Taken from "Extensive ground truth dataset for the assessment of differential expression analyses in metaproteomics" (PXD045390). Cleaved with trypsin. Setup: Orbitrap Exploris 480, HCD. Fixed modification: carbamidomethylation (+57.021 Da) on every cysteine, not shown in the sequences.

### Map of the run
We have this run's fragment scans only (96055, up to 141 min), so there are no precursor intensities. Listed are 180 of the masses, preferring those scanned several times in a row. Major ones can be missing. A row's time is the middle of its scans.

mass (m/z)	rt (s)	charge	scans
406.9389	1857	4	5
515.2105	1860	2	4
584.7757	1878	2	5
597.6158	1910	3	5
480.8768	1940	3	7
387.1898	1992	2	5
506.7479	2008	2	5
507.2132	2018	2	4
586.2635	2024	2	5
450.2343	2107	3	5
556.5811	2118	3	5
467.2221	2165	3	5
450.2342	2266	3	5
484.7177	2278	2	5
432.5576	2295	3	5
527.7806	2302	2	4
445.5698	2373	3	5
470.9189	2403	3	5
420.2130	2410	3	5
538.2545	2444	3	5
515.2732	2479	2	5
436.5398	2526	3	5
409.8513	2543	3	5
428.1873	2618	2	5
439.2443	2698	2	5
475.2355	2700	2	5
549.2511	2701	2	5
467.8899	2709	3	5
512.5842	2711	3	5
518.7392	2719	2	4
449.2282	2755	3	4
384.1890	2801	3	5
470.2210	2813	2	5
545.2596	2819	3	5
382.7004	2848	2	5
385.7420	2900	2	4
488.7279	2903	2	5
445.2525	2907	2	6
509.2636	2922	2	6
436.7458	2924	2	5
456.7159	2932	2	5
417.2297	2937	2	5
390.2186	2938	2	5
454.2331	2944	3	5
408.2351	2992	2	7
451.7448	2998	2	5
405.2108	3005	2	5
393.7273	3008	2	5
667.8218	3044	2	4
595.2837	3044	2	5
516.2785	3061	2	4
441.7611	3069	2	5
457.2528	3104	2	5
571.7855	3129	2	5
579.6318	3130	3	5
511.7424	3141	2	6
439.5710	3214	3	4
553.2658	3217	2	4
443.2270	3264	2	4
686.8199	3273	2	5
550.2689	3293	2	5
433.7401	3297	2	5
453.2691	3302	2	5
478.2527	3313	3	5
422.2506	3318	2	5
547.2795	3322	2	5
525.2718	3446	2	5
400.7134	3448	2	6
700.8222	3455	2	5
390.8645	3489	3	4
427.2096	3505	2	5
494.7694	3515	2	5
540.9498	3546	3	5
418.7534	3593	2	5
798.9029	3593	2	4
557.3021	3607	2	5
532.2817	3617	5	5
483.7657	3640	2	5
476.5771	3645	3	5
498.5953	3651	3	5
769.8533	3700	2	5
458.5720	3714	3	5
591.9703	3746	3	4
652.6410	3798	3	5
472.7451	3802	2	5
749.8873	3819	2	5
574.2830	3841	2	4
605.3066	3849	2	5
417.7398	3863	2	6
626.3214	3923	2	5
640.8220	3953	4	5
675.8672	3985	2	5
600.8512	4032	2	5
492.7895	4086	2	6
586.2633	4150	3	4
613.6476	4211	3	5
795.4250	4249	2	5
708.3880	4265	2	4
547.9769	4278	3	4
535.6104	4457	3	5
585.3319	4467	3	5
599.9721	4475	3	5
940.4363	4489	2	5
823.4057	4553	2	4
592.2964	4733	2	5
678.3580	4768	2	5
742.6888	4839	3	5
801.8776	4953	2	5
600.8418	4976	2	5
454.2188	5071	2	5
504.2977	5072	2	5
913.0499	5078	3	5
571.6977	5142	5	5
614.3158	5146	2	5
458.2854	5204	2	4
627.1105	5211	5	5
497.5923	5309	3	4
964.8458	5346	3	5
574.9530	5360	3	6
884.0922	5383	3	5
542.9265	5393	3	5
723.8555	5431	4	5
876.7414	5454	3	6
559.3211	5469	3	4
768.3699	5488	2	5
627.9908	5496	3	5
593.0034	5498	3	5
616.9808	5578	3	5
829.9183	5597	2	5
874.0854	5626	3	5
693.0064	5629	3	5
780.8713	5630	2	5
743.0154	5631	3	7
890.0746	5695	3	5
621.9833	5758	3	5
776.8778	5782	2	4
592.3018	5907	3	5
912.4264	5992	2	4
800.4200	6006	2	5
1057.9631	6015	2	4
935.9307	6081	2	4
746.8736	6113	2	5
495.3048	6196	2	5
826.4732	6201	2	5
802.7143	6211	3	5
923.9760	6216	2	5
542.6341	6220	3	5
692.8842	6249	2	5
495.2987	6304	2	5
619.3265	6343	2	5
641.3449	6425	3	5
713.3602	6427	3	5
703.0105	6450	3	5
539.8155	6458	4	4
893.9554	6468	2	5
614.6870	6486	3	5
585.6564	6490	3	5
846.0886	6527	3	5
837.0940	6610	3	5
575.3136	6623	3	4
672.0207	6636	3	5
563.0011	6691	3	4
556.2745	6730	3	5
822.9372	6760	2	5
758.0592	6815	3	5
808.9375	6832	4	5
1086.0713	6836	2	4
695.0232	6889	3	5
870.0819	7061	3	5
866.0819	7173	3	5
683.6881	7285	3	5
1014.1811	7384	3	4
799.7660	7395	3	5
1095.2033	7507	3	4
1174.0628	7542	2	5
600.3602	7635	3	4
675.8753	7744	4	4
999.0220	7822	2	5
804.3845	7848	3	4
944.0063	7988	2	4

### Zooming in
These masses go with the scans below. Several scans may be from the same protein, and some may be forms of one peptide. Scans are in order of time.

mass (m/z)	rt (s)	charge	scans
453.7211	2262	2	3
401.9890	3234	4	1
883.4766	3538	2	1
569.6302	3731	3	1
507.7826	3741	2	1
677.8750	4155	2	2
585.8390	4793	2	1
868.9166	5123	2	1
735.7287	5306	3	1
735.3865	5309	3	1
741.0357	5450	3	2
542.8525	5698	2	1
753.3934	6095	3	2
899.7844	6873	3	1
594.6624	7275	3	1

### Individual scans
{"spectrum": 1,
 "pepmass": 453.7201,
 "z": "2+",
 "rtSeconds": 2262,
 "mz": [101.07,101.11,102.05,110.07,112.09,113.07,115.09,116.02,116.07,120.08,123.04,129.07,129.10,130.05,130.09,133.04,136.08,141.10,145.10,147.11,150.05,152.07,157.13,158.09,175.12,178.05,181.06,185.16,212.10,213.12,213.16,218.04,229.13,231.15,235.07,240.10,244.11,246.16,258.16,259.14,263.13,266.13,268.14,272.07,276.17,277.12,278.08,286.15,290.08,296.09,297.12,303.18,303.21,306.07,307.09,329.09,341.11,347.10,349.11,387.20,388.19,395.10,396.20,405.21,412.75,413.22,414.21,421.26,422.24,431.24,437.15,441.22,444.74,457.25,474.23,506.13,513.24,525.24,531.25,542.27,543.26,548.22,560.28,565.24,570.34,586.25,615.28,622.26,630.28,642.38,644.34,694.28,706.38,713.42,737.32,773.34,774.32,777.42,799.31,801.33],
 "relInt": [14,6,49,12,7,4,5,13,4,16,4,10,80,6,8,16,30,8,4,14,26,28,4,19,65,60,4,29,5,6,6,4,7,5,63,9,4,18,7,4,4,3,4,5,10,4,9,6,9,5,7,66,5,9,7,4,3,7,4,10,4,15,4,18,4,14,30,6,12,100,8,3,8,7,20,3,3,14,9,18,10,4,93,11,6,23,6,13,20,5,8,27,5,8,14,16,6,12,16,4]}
Peak labels: -
Possible peptides: unidentified

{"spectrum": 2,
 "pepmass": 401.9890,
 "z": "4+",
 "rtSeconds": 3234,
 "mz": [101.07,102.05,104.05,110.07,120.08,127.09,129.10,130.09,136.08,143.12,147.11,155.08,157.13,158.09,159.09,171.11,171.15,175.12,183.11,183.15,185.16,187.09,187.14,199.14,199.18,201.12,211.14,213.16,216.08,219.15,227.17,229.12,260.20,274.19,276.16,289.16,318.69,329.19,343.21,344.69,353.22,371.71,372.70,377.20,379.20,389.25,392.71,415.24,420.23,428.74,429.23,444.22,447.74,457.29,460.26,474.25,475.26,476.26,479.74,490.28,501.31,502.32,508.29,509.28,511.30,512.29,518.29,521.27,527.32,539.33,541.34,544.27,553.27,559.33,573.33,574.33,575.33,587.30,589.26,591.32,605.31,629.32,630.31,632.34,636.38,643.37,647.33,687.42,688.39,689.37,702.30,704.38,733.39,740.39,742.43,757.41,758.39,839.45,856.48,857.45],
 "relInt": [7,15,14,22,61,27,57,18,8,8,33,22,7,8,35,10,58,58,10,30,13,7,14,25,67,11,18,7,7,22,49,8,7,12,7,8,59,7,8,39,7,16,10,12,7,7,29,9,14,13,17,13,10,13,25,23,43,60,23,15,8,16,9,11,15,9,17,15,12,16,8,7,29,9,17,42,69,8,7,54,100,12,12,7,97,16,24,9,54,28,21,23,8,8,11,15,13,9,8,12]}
Peak labels: -
Possible peptides: unidentified

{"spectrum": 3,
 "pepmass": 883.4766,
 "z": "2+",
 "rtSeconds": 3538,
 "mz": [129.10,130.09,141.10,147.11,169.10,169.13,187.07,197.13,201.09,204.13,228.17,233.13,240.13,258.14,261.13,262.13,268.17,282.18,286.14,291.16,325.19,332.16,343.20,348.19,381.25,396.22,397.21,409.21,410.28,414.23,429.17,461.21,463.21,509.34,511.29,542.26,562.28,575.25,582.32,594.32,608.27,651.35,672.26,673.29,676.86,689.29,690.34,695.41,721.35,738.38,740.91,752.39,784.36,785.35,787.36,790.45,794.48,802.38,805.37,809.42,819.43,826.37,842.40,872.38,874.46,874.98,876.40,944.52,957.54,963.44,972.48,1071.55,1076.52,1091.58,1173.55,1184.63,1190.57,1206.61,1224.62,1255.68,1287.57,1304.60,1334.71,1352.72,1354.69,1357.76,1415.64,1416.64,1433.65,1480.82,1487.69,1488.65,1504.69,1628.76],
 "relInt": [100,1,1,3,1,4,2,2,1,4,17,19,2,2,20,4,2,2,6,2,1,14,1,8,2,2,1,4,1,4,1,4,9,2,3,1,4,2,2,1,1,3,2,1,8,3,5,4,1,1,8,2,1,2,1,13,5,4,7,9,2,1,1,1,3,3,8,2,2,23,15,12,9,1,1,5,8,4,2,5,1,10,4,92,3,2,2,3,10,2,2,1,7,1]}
Peak labels: -
Possible peptides: no peptide assigned
Several fragments fit a peptide of similar m/z: M(ox)LAENNLSADQVDGSGK/2 at m/z 882.91, with 147.11 y1+; 204.13 y2+; 261.13 b2+; 291.16 y3+; 332.16 b3+; 348.19 y4+; 461.21 b4+; 463.21 y5+; 562.28 y6+; 575.25 b5+; 689.29 b6+; 690.34 y7+; 802.38 b7+; 805.37 y8+; 876.40 y9+; 963.44 y10+; 1076.52 y11+; 1190.57 y12+; 1304.60 y13+; 1433.65 y14+; 1504.69 y15+

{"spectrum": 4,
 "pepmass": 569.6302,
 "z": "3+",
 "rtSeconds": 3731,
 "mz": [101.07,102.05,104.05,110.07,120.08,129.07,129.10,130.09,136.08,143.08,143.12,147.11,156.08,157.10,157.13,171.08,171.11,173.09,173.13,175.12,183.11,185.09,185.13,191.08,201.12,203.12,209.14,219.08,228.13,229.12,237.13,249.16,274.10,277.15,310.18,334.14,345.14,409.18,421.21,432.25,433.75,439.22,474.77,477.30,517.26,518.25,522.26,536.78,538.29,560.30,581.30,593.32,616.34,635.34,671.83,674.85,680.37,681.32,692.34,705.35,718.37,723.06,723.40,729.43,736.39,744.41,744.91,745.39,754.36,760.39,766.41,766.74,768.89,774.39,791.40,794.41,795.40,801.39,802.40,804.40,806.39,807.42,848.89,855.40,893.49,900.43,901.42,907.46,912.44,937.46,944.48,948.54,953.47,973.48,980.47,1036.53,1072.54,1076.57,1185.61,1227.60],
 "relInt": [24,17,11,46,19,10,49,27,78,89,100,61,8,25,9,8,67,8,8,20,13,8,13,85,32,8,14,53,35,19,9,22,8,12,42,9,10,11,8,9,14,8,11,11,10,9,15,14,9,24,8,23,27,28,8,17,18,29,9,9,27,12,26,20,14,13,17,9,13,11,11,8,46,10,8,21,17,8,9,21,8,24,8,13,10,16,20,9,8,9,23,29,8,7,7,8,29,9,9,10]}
Peak labels: 102.05 immonium E; 110.07 immonium H; 129.10 y1-H2O+; 130.09 y1-NH3+; 136.08 immonium Y; 143.12 a2+; 147.11 y1+; 171.11 b2+; 310.18 y2+; 421.21 y3-H2O+; 439.22 y3+; 536.78 b11++; 538.29 y4+; 593.32 y11++; 635.34 b6+; 674.85 y12++; 718.37 y13++; 736.39 y6+; 745.39 b8-H2O+; 768.89 y14++; 795.40 y15-H2O++; 804.40 y15++; 807.42 y7+; 944.48 y8+; 1072.54 b11+; 1185.61 y11+
Possible peptides:
1. VATSYLGAHATPVEYK - 0.99
Protein: Imidazolonepropionase (hutI, Q1M6I0, Rhizobium johnstonii)

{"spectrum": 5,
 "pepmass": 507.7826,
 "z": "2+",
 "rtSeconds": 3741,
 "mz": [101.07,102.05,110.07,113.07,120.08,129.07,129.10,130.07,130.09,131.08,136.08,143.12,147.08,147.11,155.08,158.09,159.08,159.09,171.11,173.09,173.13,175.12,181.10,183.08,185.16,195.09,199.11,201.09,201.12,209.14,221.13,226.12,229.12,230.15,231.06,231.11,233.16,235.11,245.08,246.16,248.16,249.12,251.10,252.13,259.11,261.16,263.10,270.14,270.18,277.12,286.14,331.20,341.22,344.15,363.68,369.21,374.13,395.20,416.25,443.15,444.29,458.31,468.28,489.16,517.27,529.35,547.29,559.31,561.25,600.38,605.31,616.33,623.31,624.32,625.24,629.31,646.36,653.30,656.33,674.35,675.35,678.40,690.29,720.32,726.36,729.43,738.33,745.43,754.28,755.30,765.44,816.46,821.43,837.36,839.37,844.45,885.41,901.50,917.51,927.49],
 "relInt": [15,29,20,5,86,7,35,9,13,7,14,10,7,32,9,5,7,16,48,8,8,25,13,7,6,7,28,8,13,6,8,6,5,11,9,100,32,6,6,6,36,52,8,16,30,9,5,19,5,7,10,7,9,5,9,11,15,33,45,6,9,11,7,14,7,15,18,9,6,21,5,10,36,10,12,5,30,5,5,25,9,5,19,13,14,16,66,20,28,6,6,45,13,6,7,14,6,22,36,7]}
Peak labels: 102.05 immonium E; 143.12 a2+; 158.09 y1-NH3+; 171.11 b2+; 175.12 y1+; 286.14 b3+; 458.31 y4+; 529.35 y5+; 600.38 y6+; 729.43 y7+; 844.45 y8+
Possible peptides:
1. LGDEAAAVIR - 0.90
Protein: Amidohydrolase (pRL110027, Q1M710, Rhizobium johnstonii)
Probable co-eluting peptide: EFDDLM(ox)TK/2 at m/z 507.73, with 147.11 y1+; 248.16 y2+; 277.12 b2+; 395.20 y3+; 623.31 y5+; 738.33 y6+; 885.41 y7+

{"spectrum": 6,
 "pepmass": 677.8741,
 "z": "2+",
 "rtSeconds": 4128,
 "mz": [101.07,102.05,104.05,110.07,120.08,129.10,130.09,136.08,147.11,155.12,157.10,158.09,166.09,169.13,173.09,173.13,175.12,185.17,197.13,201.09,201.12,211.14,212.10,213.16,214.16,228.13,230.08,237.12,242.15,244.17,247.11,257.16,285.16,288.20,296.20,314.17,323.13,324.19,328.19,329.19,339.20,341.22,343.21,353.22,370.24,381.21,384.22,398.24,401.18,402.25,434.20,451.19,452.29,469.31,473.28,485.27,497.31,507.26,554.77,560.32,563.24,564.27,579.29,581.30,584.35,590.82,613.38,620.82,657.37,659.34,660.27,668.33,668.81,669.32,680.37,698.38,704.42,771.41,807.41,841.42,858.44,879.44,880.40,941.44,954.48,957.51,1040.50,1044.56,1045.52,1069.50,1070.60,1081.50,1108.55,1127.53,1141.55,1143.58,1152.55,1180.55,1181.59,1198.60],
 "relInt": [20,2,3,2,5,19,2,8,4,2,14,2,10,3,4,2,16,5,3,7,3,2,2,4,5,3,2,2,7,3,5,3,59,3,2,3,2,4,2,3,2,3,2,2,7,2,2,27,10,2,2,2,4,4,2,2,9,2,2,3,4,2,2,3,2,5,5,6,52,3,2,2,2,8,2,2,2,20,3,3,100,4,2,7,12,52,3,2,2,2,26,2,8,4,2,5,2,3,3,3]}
Peak labels: 101.07 immonium Q; 129.10 a2+; 157.10 b2+; 158.09 y1-NH3+; 175.12 y1+; 185.17 internal LV-CO; 212.10 internal NP; 213.16 internal LV; 214.16 internal QL-CO; 228.13 internal VQ; 242.15 internal QL; 257.16 a3+; 285.16 b3+; 288.20 y2+; 329.19 y6++; 341.22 internal VQL; 370.24 a4+; 381.21 b4-NH3+; 398.24 b4+; 402.25 y3+; 469.31 a5+; 473.28 y4+; 497.31 b5+; 560.32 y5+; 590.82 y11-H2O++; 657.37 y6+; 698.38 b7+; 771.41 y7+; 841.42 y8-NH3+; 858.44 y8+; 957.51 y9+; 1070.60 y10+
Possible peptides:
1. GVQLVSNPSANLR - 0.99
Protein: Amidohydrolase (pRL110027, Q1M710, Rhizobium johnstonii)
Probable co-eluting peptide: REDFPAYMAVR/2 at m/z 677.84, with 401.18 b3+; 807.41 y7+; 954.48 y8+; 1180.55 b10+

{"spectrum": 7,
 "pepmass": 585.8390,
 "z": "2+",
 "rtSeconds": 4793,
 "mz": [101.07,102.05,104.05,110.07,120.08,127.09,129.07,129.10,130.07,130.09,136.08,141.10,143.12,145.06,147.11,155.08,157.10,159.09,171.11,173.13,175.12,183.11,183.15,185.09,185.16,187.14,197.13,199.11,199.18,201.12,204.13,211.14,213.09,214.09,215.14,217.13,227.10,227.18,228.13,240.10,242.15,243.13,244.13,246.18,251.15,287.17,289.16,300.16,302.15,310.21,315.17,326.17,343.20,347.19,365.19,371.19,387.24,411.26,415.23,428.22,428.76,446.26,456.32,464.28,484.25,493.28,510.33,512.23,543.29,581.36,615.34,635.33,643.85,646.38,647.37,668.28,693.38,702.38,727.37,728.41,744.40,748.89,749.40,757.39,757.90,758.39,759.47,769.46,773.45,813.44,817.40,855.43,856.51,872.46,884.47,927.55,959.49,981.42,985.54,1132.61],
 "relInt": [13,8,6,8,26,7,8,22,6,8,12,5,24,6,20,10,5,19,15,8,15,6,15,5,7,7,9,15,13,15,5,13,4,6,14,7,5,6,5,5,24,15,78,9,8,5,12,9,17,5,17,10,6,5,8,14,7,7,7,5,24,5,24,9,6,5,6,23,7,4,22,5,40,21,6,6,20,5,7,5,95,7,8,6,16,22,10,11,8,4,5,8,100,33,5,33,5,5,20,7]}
Peak labels: 102.05 immonium E; 129.10 y1-H2O+; 130.09 y1-NH3+; 145.06 b2+; 147.11 y1+; 228.13 internal GVA; 244.13 b3+; 287.17 a4+; 300.16 internal VAE; 315.17 b4+; 347.19 y3+; 411.26 internal PISL; 428.76 y8++; 446.26 y4+; 464.28 y9++; 510.33 internal PISLV; 581.36 internal PISLVA; 646.38 y6+; 856.51 y8+; 927.55 y9+
Possible peptides:
1. SGVAPISLVAEK - 0.99
Protein: Amidohydrolase (pRL110027, Q1M710, Rhizobium johnstonii)
Probable co-eluting peptide: AGIEVGPFLQPTKENR/3 at m/z 585.99, with 129.07 b2+; 175.12 y1+; 242.15 b3+; 289.16 y2+; 744.40 y6+; 872.46 y7+; 985.54 y8+; 1132.61 y9+

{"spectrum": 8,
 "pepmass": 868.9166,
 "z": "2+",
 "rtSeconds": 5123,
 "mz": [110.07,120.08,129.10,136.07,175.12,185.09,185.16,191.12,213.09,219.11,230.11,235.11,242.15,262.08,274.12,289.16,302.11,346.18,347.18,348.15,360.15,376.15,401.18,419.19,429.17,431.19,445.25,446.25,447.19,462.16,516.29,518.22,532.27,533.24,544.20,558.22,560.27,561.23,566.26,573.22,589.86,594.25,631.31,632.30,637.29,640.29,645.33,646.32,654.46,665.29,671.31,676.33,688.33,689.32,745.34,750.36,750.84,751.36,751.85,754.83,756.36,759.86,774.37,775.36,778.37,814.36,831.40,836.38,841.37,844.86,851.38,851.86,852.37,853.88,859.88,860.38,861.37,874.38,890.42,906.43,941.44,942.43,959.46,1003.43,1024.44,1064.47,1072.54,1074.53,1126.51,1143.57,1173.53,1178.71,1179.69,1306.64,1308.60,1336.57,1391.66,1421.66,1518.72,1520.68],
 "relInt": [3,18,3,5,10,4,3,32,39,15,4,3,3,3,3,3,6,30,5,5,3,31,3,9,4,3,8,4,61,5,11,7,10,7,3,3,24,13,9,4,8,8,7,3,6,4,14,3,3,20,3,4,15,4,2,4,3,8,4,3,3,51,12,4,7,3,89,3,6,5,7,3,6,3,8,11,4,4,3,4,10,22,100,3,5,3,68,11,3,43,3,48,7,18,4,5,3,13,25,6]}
Peak labels: 120.08 immonium F; 136.07 immonium Y; 175.12 y1+; 185.09 internal PD-CO; 191.12 a2+; 213.09 internal PD; 219.11 b2+; 235.11 internal YA; 242.15 internal IQ; 289.16 y2+; 346.18 y3+; 360.15 internal FPD; 376.15 internal PDY; 431.19 b4+; 445.25 y4+; 447.19 internal PDYA; 516.29 y5+; 560.27 internal PDYAI; 566.26 a5+; 594.25 b5+; 645.33 y6+; 665.29 b6+; 688.33 internal PDYAIQ; 756.36 y7-H2O+; 759.86 y14++; 774.37 y7+; 814.36 y8-NH3+; 831.40 y8+; 941.44 y9-H2O+; 942.43 y9-NH3+; 959.46 y9+; 1072.54 y10+; 1143.57 y11+; 1306.64 y12+; 1391.66 b13+; 1421.66 y13+; 1518.72 y14+
Possible peptides:
1. AFPDYAIQGEEAVGNR - 0.99
Protein: Inositol-1-monophosphatase (pRL90217, Q1M953, Rhizobium johnstonii)

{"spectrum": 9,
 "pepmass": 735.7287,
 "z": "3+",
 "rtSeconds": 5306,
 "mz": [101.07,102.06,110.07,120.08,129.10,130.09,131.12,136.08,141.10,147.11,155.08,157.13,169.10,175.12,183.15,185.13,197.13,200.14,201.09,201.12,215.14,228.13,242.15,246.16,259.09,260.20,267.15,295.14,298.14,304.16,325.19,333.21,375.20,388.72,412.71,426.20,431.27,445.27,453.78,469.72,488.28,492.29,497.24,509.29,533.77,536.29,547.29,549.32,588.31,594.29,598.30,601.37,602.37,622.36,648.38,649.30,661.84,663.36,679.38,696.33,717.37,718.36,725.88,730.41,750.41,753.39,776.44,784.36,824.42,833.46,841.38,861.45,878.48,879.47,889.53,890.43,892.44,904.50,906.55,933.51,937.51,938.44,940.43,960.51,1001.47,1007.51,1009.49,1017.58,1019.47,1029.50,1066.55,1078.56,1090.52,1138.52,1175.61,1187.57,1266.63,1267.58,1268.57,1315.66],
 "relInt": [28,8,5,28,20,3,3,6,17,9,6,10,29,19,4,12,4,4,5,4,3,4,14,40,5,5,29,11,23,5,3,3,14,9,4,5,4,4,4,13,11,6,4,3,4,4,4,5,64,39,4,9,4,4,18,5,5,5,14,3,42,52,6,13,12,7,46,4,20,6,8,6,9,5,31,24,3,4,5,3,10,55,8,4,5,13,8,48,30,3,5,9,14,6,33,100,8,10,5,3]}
Peak labels: 101.07 immonium Q; 102.06 immonium E; 110.07 immonium H; 157.13 a2+; 175.12 y1+; 185.13 b2+; 242.15 internal AVA; 298.14 internal PAE; 304.16 y2+; 375.20 y3+; 388.72 b8++; 426.20 internal QPAE; 445.27 b9++; 488.28 y4+; 492.29 b5+; 509.29 b10++; 549.32 b6+; 594.29 y10++; 601.37 y5+; 648.38 b7+; 730.41 y6+; 776.44 b8+; 889.53 b9+; 1001.47 y8-H2O+; 1017.58 b10+; 1019.47 y8+; 1090.52 y9+; 1187.57 y10+
Possible peptides:
1. LAVAHGVQLQPAECELLAER as its M+1 isotope - 0.90
Protein: Amidohydrolase (pRL110027, Q1M710, Rhizobium johnstonii)

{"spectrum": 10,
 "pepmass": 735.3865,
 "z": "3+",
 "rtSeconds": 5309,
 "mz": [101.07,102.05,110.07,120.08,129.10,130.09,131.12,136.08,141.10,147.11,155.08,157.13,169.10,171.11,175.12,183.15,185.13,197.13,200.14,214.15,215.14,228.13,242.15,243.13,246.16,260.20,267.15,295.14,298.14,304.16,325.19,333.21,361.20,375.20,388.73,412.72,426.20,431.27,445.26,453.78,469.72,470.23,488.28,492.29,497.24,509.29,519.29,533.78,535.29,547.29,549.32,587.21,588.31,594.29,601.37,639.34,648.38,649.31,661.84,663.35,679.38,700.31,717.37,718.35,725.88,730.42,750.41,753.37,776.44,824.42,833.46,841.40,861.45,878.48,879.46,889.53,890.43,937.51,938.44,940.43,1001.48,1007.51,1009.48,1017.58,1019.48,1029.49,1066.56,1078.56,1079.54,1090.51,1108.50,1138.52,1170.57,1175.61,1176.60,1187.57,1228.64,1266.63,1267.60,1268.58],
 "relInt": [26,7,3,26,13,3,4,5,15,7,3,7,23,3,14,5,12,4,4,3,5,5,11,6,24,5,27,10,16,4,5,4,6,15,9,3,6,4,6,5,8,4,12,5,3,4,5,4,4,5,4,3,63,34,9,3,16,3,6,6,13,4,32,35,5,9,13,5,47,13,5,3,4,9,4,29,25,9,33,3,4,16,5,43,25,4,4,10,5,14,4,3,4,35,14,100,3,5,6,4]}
Peak labels: 101.07 immonium Q; 102.05 immonium E; 110.07 immonium H; 157.13 a2+; 175.12 y1+; 185.13 b2+; 242.15 internal AVA; 298.14 internal PAE; 304.16 y2+; 375.20 y3+; 388.73 b8++; 426.20 internal QPAE; 445.26 b9++; 488.28 y4+; 492.29 b5+; 509.29 b10++; 549.32 b6+; 587.21 internal PAECE; 594.29 y10++; 601.37 y5+; 648.38 b7+; 649.31 y11-H2O++; 730.42 y6+; 776.44 b8+; 889.53 b9+; 890.43 y7+; 1001.48 y8-H2O+; 1017.58 b10+; 1019.48 y8+; 1090.51 y9+; 1187.57 y10+
Possible peptides:
1. LAVAHGVQLQPAECELLAER - 0.99
Protein: Amidohydrolase (pRL110027, Q1M710, Rhizobium johnstonii)
Probable co-eluting peptide: FFPAEQAGGAAYLK/2 at m/z 735.38, with 147.11 y1+; 260.20 y2+; 295.14 b2+; 679.38 y7+; 750.41 y8+; 878.48 y9+; 1007.51 y10+; 1078.56 y11+; 1175.61 y12+

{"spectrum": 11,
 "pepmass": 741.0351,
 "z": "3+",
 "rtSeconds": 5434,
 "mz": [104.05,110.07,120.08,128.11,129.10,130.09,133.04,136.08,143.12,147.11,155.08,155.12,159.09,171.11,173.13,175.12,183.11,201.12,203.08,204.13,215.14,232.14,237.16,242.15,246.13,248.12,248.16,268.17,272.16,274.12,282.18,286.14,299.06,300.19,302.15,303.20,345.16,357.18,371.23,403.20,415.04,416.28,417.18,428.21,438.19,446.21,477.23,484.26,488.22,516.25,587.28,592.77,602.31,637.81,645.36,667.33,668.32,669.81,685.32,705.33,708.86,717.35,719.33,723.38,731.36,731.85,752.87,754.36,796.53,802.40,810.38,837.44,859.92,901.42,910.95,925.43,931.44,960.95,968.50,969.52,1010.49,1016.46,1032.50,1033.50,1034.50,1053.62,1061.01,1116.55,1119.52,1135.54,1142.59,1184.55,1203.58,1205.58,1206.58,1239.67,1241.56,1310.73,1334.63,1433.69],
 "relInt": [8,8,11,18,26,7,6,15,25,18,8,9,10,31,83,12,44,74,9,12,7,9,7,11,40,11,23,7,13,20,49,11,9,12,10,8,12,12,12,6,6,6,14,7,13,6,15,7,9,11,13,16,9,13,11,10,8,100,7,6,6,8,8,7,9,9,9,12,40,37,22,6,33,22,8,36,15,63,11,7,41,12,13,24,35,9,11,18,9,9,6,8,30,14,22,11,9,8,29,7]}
Peak labels: -
Possible peptides: none found
Several fragments fit a peptide of similar m/z: VTVAMVDAVMSGKEPEVNDTK/3 at m/z 740.70, with 147.11 y1+; 201.12 b2+; 248.16 y2+; 300.19 b3+; 371.23 b4+; 477.23 y4+; 802.40 y7+; 931.44 y8+; 1116.55 y10+; 1203.58 y11+; 1334.63 y12+; 1433.69 y13+

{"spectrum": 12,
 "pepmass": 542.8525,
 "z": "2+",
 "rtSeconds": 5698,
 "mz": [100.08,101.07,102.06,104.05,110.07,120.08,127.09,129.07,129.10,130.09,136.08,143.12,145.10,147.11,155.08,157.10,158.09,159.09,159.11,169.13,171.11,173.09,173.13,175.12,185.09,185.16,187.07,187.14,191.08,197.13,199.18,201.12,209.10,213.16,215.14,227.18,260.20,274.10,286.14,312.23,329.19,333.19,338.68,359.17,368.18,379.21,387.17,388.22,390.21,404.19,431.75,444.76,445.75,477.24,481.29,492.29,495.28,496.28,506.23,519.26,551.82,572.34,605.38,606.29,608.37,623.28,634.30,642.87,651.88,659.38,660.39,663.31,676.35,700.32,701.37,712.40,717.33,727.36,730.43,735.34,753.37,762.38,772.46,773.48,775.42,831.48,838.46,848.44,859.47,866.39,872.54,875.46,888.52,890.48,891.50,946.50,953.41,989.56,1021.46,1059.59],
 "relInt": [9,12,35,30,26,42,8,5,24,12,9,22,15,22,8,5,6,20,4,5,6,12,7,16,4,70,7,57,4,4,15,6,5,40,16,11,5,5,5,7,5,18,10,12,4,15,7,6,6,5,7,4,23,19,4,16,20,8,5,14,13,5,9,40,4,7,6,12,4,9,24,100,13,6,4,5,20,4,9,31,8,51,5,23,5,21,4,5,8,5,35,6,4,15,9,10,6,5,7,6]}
Peak labels: 102.06 immonium E; 129.10 y1-H2O+; 130.09 y1-NH3+; 147.11 y1+; 185.16 a2+; 213.16 b2+; 260.20 y2+; 312.23 b3+; 660.39 y6+; 773.48 y7+; 872.54 y8+
Possible peptides:
1. LVVLAETVLK - 0.98
Protein: Inositol-1-monophosphatase (pRL90217, Q1M953, Rhizobium johnstonii)
Probable co-eluting peptide: ATGEAHLDPEILFGR/3 at m/z 542.61, with 173.09 b2+; 175.12 y1+; 379.21 y3+; 492.29 y4+; 605.38 y5+; 946.50 y8+; 1021.46 b10+

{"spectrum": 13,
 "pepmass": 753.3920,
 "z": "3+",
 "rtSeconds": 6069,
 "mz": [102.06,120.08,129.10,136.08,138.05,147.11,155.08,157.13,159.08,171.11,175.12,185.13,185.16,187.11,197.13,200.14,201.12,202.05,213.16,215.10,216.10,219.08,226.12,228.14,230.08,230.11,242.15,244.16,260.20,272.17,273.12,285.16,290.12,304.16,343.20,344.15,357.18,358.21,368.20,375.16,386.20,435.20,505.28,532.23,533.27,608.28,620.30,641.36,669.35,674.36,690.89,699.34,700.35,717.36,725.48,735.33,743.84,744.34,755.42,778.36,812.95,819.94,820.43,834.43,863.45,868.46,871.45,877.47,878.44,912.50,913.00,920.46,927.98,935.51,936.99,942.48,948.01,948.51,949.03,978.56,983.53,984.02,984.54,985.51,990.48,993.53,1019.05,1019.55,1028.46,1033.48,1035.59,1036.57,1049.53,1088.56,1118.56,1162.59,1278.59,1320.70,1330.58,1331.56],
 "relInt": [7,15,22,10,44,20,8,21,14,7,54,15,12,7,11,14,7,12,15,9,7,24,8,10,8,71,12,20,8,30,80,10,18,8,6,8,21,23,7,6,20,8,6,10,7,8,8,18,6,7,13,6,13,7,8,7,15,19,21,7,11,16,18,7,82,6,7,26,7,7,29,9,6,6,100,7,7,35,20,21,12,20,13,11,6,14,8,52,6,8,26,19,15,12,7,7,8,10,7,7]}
Peak labels: 102.06 immonium E; 120.08 immonium F; 159.08 b2+; 175.12 y1+; 273.12 b3+; 285.16 internal GNI; 358.21 a4+; 368.20 b4-H2O+; 386.20 b4+; 505.28 y8-NH3++; 533.27 b5+; 620.30 b6+; 641.36 y11++; 690.89 y12++; 755.42 y13++; 819.94 y14++; 820.43 y14++ isotope; 863.45 y15++; 927.98 y16-H2O++; 936.99 y16++; 993.53 y17++
Possible peptides:
1. TGNIFSEEVSPAEARPVLWR - 0.90
Protein: Imidazolonepropionase (hutI, Q1M6I0, Rhizobium johnstonii)
Probable co-eluting peptide: AIGDLGPLVDNPVPK/2 at m/z 752.92, with 147.11 y1+; 185.13 b2+; 242.15 b3+; 244.16 y2+; 357.18 b4+; 669.35 y6+; 978.56 y9+; 1035.59 y10+

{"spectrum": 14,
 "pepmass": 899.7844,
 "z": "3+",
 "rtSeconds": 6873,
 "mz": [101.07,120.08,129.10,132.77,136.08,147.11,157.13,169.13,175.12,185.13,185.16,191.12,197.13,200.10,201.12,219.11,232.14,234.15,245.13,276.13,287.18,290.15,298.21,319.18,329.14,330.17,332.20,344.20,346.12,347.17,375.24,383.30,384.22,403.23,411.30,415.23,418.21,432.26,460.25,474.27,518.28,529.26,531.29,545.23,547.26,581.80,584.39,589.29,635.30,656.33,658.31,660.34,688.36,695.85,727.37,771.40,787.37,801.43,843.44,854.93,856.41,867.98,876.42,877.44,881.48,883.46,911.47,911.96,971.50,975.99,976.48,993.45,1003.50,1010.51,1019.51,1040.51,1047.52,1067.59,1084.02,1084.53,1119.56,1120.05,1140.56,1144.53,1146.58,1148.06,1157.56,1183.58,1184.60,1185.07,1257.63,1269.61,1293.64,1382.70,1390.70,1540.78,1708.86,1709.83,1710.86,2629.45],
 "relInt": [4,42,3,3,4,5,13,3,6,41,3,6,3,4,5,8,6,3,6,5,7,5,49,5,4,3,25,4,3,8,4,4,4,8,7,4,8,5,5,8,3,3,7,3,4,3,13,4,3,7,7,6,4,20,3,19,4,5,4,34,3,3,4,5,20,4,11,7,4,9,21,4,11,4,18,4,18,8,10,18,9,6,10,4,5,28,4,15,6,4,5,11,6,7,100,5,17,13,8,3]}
Peak labels: 120.08 immonium F; 157.13 a2+; 175.12 y1+; 185.13 b2+; 191.12 internal AF-CO; 200.10 internal AGA; 219.11 internal AF; 232.14 y2+; 276.13 internal FAG; 290.15 internal AFA; 329.14 internal AGAE; 330.17 internal SEL; 332.20 b3+; 346.12 internal ESE; 347.17 internal AFAG; 375.24 a4+; 403.23 b4+; 432.26 a5+; 460.25 b5+; 474.27 y4+; 531.29 b6+; 589.29 y5+; 635.30 y11++; 660.34 b7+; 688.36 y6+; 727.37 y13++; 854.93 y16++; 876.42 b9+; 911.47 y17++; 971.50 b10-H2O+; 975.99 y18++; 1003.50 y9+; 1010.51 y19-H2O++; 1019.51 y19++; 1084.02 y20++; 1084.53 y20++ isotope; 1119.56 y21++; 1140.56 y10+; 1148.06 y22++; 1157.56 b12+; 1183.58 y23++; 1269.61 y11+; 1382.70 y12+; 1540.78 y14+; 1708.86 y16+
Possible peptides:
1. IAFAGAESELPASAIEHSDIVDLEGR - 0.99
Protein: Imidazolonepropionase (hutI, Q1M6I0, Rhizobium johnstonii)

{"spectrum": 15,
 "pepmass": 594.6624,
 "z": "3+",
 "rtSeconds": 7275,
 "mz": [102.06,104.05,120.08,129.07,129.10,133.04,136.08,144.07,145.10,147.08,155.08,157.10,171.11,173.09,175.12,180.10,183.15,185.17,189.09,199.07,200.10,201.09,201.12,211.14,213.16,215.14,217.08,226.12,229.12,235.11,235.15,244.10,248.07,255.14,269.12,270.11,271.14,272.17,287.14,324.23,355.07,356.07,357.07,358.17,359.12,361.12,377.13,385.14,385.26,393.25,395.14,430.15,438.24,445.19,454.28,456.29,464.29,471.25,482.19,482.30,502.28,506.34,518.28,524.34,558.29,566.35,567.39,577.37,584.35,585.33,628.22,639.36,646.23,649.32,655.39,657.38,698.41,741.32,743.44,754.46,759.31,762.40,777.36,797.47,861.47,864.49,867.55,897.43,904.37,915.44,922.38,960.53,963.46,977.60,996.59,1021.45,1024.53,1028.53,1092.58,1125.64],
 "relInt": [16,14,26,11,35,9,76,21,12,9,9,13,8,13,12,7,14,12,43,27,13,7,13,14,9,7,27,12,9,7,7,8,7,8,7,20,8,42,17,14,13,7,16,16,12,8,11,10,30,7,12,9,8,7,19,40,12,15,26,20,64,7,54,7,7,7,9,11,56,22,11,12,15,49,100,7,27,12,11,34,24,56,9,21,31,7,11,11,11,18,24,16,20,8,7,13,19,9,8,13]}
Peak labels: 102.06 immonium E; 145.10 a2+; 155.08 b2-H2O+; 173.09 b2+; 175.12 y1+; 255.14 y2-NH3+; 269.12 b3-H2O+; 270.11 b3-NH3+; 271.14 internal AQA; 272.17 y2+; 287.14 b3+; 358.17 b4+; 385.26 y3+; 456.29 y4+; 471.25 b5+; 558.29 b6+; 584.35 y5+; 639.36 b7-H2O+; 655.39 y6+; 754.46 y7+; 867.55 y8+; 897.43 b9-H2O+; 915.44 b9+; 996.59 y9+; 1028.53 b10+; 1125.64 y10+
Possible peptides:
1. ATNALSVEELVAQALPR - 0.99
Protein: Imidazolonepropionase (hutI, Q1M6I0, Rhizobium johnstonii)
Probable co-eluting peptide: DTAGDDALYVLMPM(ox)RV/3 at m/z 594.95, with 217.08 b2+; 518.28 y4+; 646.23 b7+; 649.32 y5+; 759.31 b8+; 762.40 y6+; 861.47 y7+; 922.38 b9+; 1021.45 b10+; 1024.53 y8+

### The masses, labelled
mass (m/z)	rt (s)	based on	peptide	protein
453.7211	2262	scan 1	unknown	-
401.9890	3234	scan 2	unknown	-
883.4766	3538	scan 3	unknown	-
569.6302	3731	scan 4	VATSYLGAHATPVEYK	hutI
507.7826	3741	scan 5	LGDEAAAVIR	Amidohydrolase (Q1M710)
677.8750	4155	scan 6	GVQLVSNPSANLR	Amidohydrolase (Q1M710)
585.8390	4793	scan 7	SGVAPISLVAEK	Amidohydrolase (Q1M710)
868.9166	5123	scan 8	AFPDYAIQGEEAVGNR	Inositol-1-monophosphatase (Q1M953)
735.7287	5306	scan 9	LAVAHGVQLQPAECELLAER as its M+1 isotope	Amidohydrolase (Q1M710)
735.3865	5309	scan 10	LAVAHGVQLQPAECELLAER	Amidohydrolase (Q1M710)
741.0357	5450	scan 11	unknown	-
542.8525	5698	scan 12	LVVLAETVLK	Inositol-1-monophosphatase (Q1M953)
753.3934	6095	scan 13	TGNIFSEEVSPAEARPVLWR	hutI
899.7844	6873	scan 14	IAFAGAESELPASAIEHSDIVDLEGR	hutI
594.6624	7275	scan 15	ATNALSVEELVAQALPR	hutI

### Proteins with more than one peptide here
- Scans 4, 13, 14 and 15: 4 peptides of Imidazolonepropionase (hutI, Q1M6I0, Rhizobium johnstonii). These scans cover residues 2-21, 50-75, 123-139 and 182-197 of its 420 residues.
- Scans 5, 6, 7, 9 and 10: 4 peptides of Amidohydrolase (pRL110027, Q1M710, Rhizobium johnstonii). These scans cover residues 113-122, 260-292 and 295-306 of its 462 residues.
- Scans 8 and 12: 2 peptides of Inositol-1-monophosphatase (pRL90217, Q1M953, Rhizobium johnstonii). These scans cover residues 18-27 and 71-86 of its 277 residues.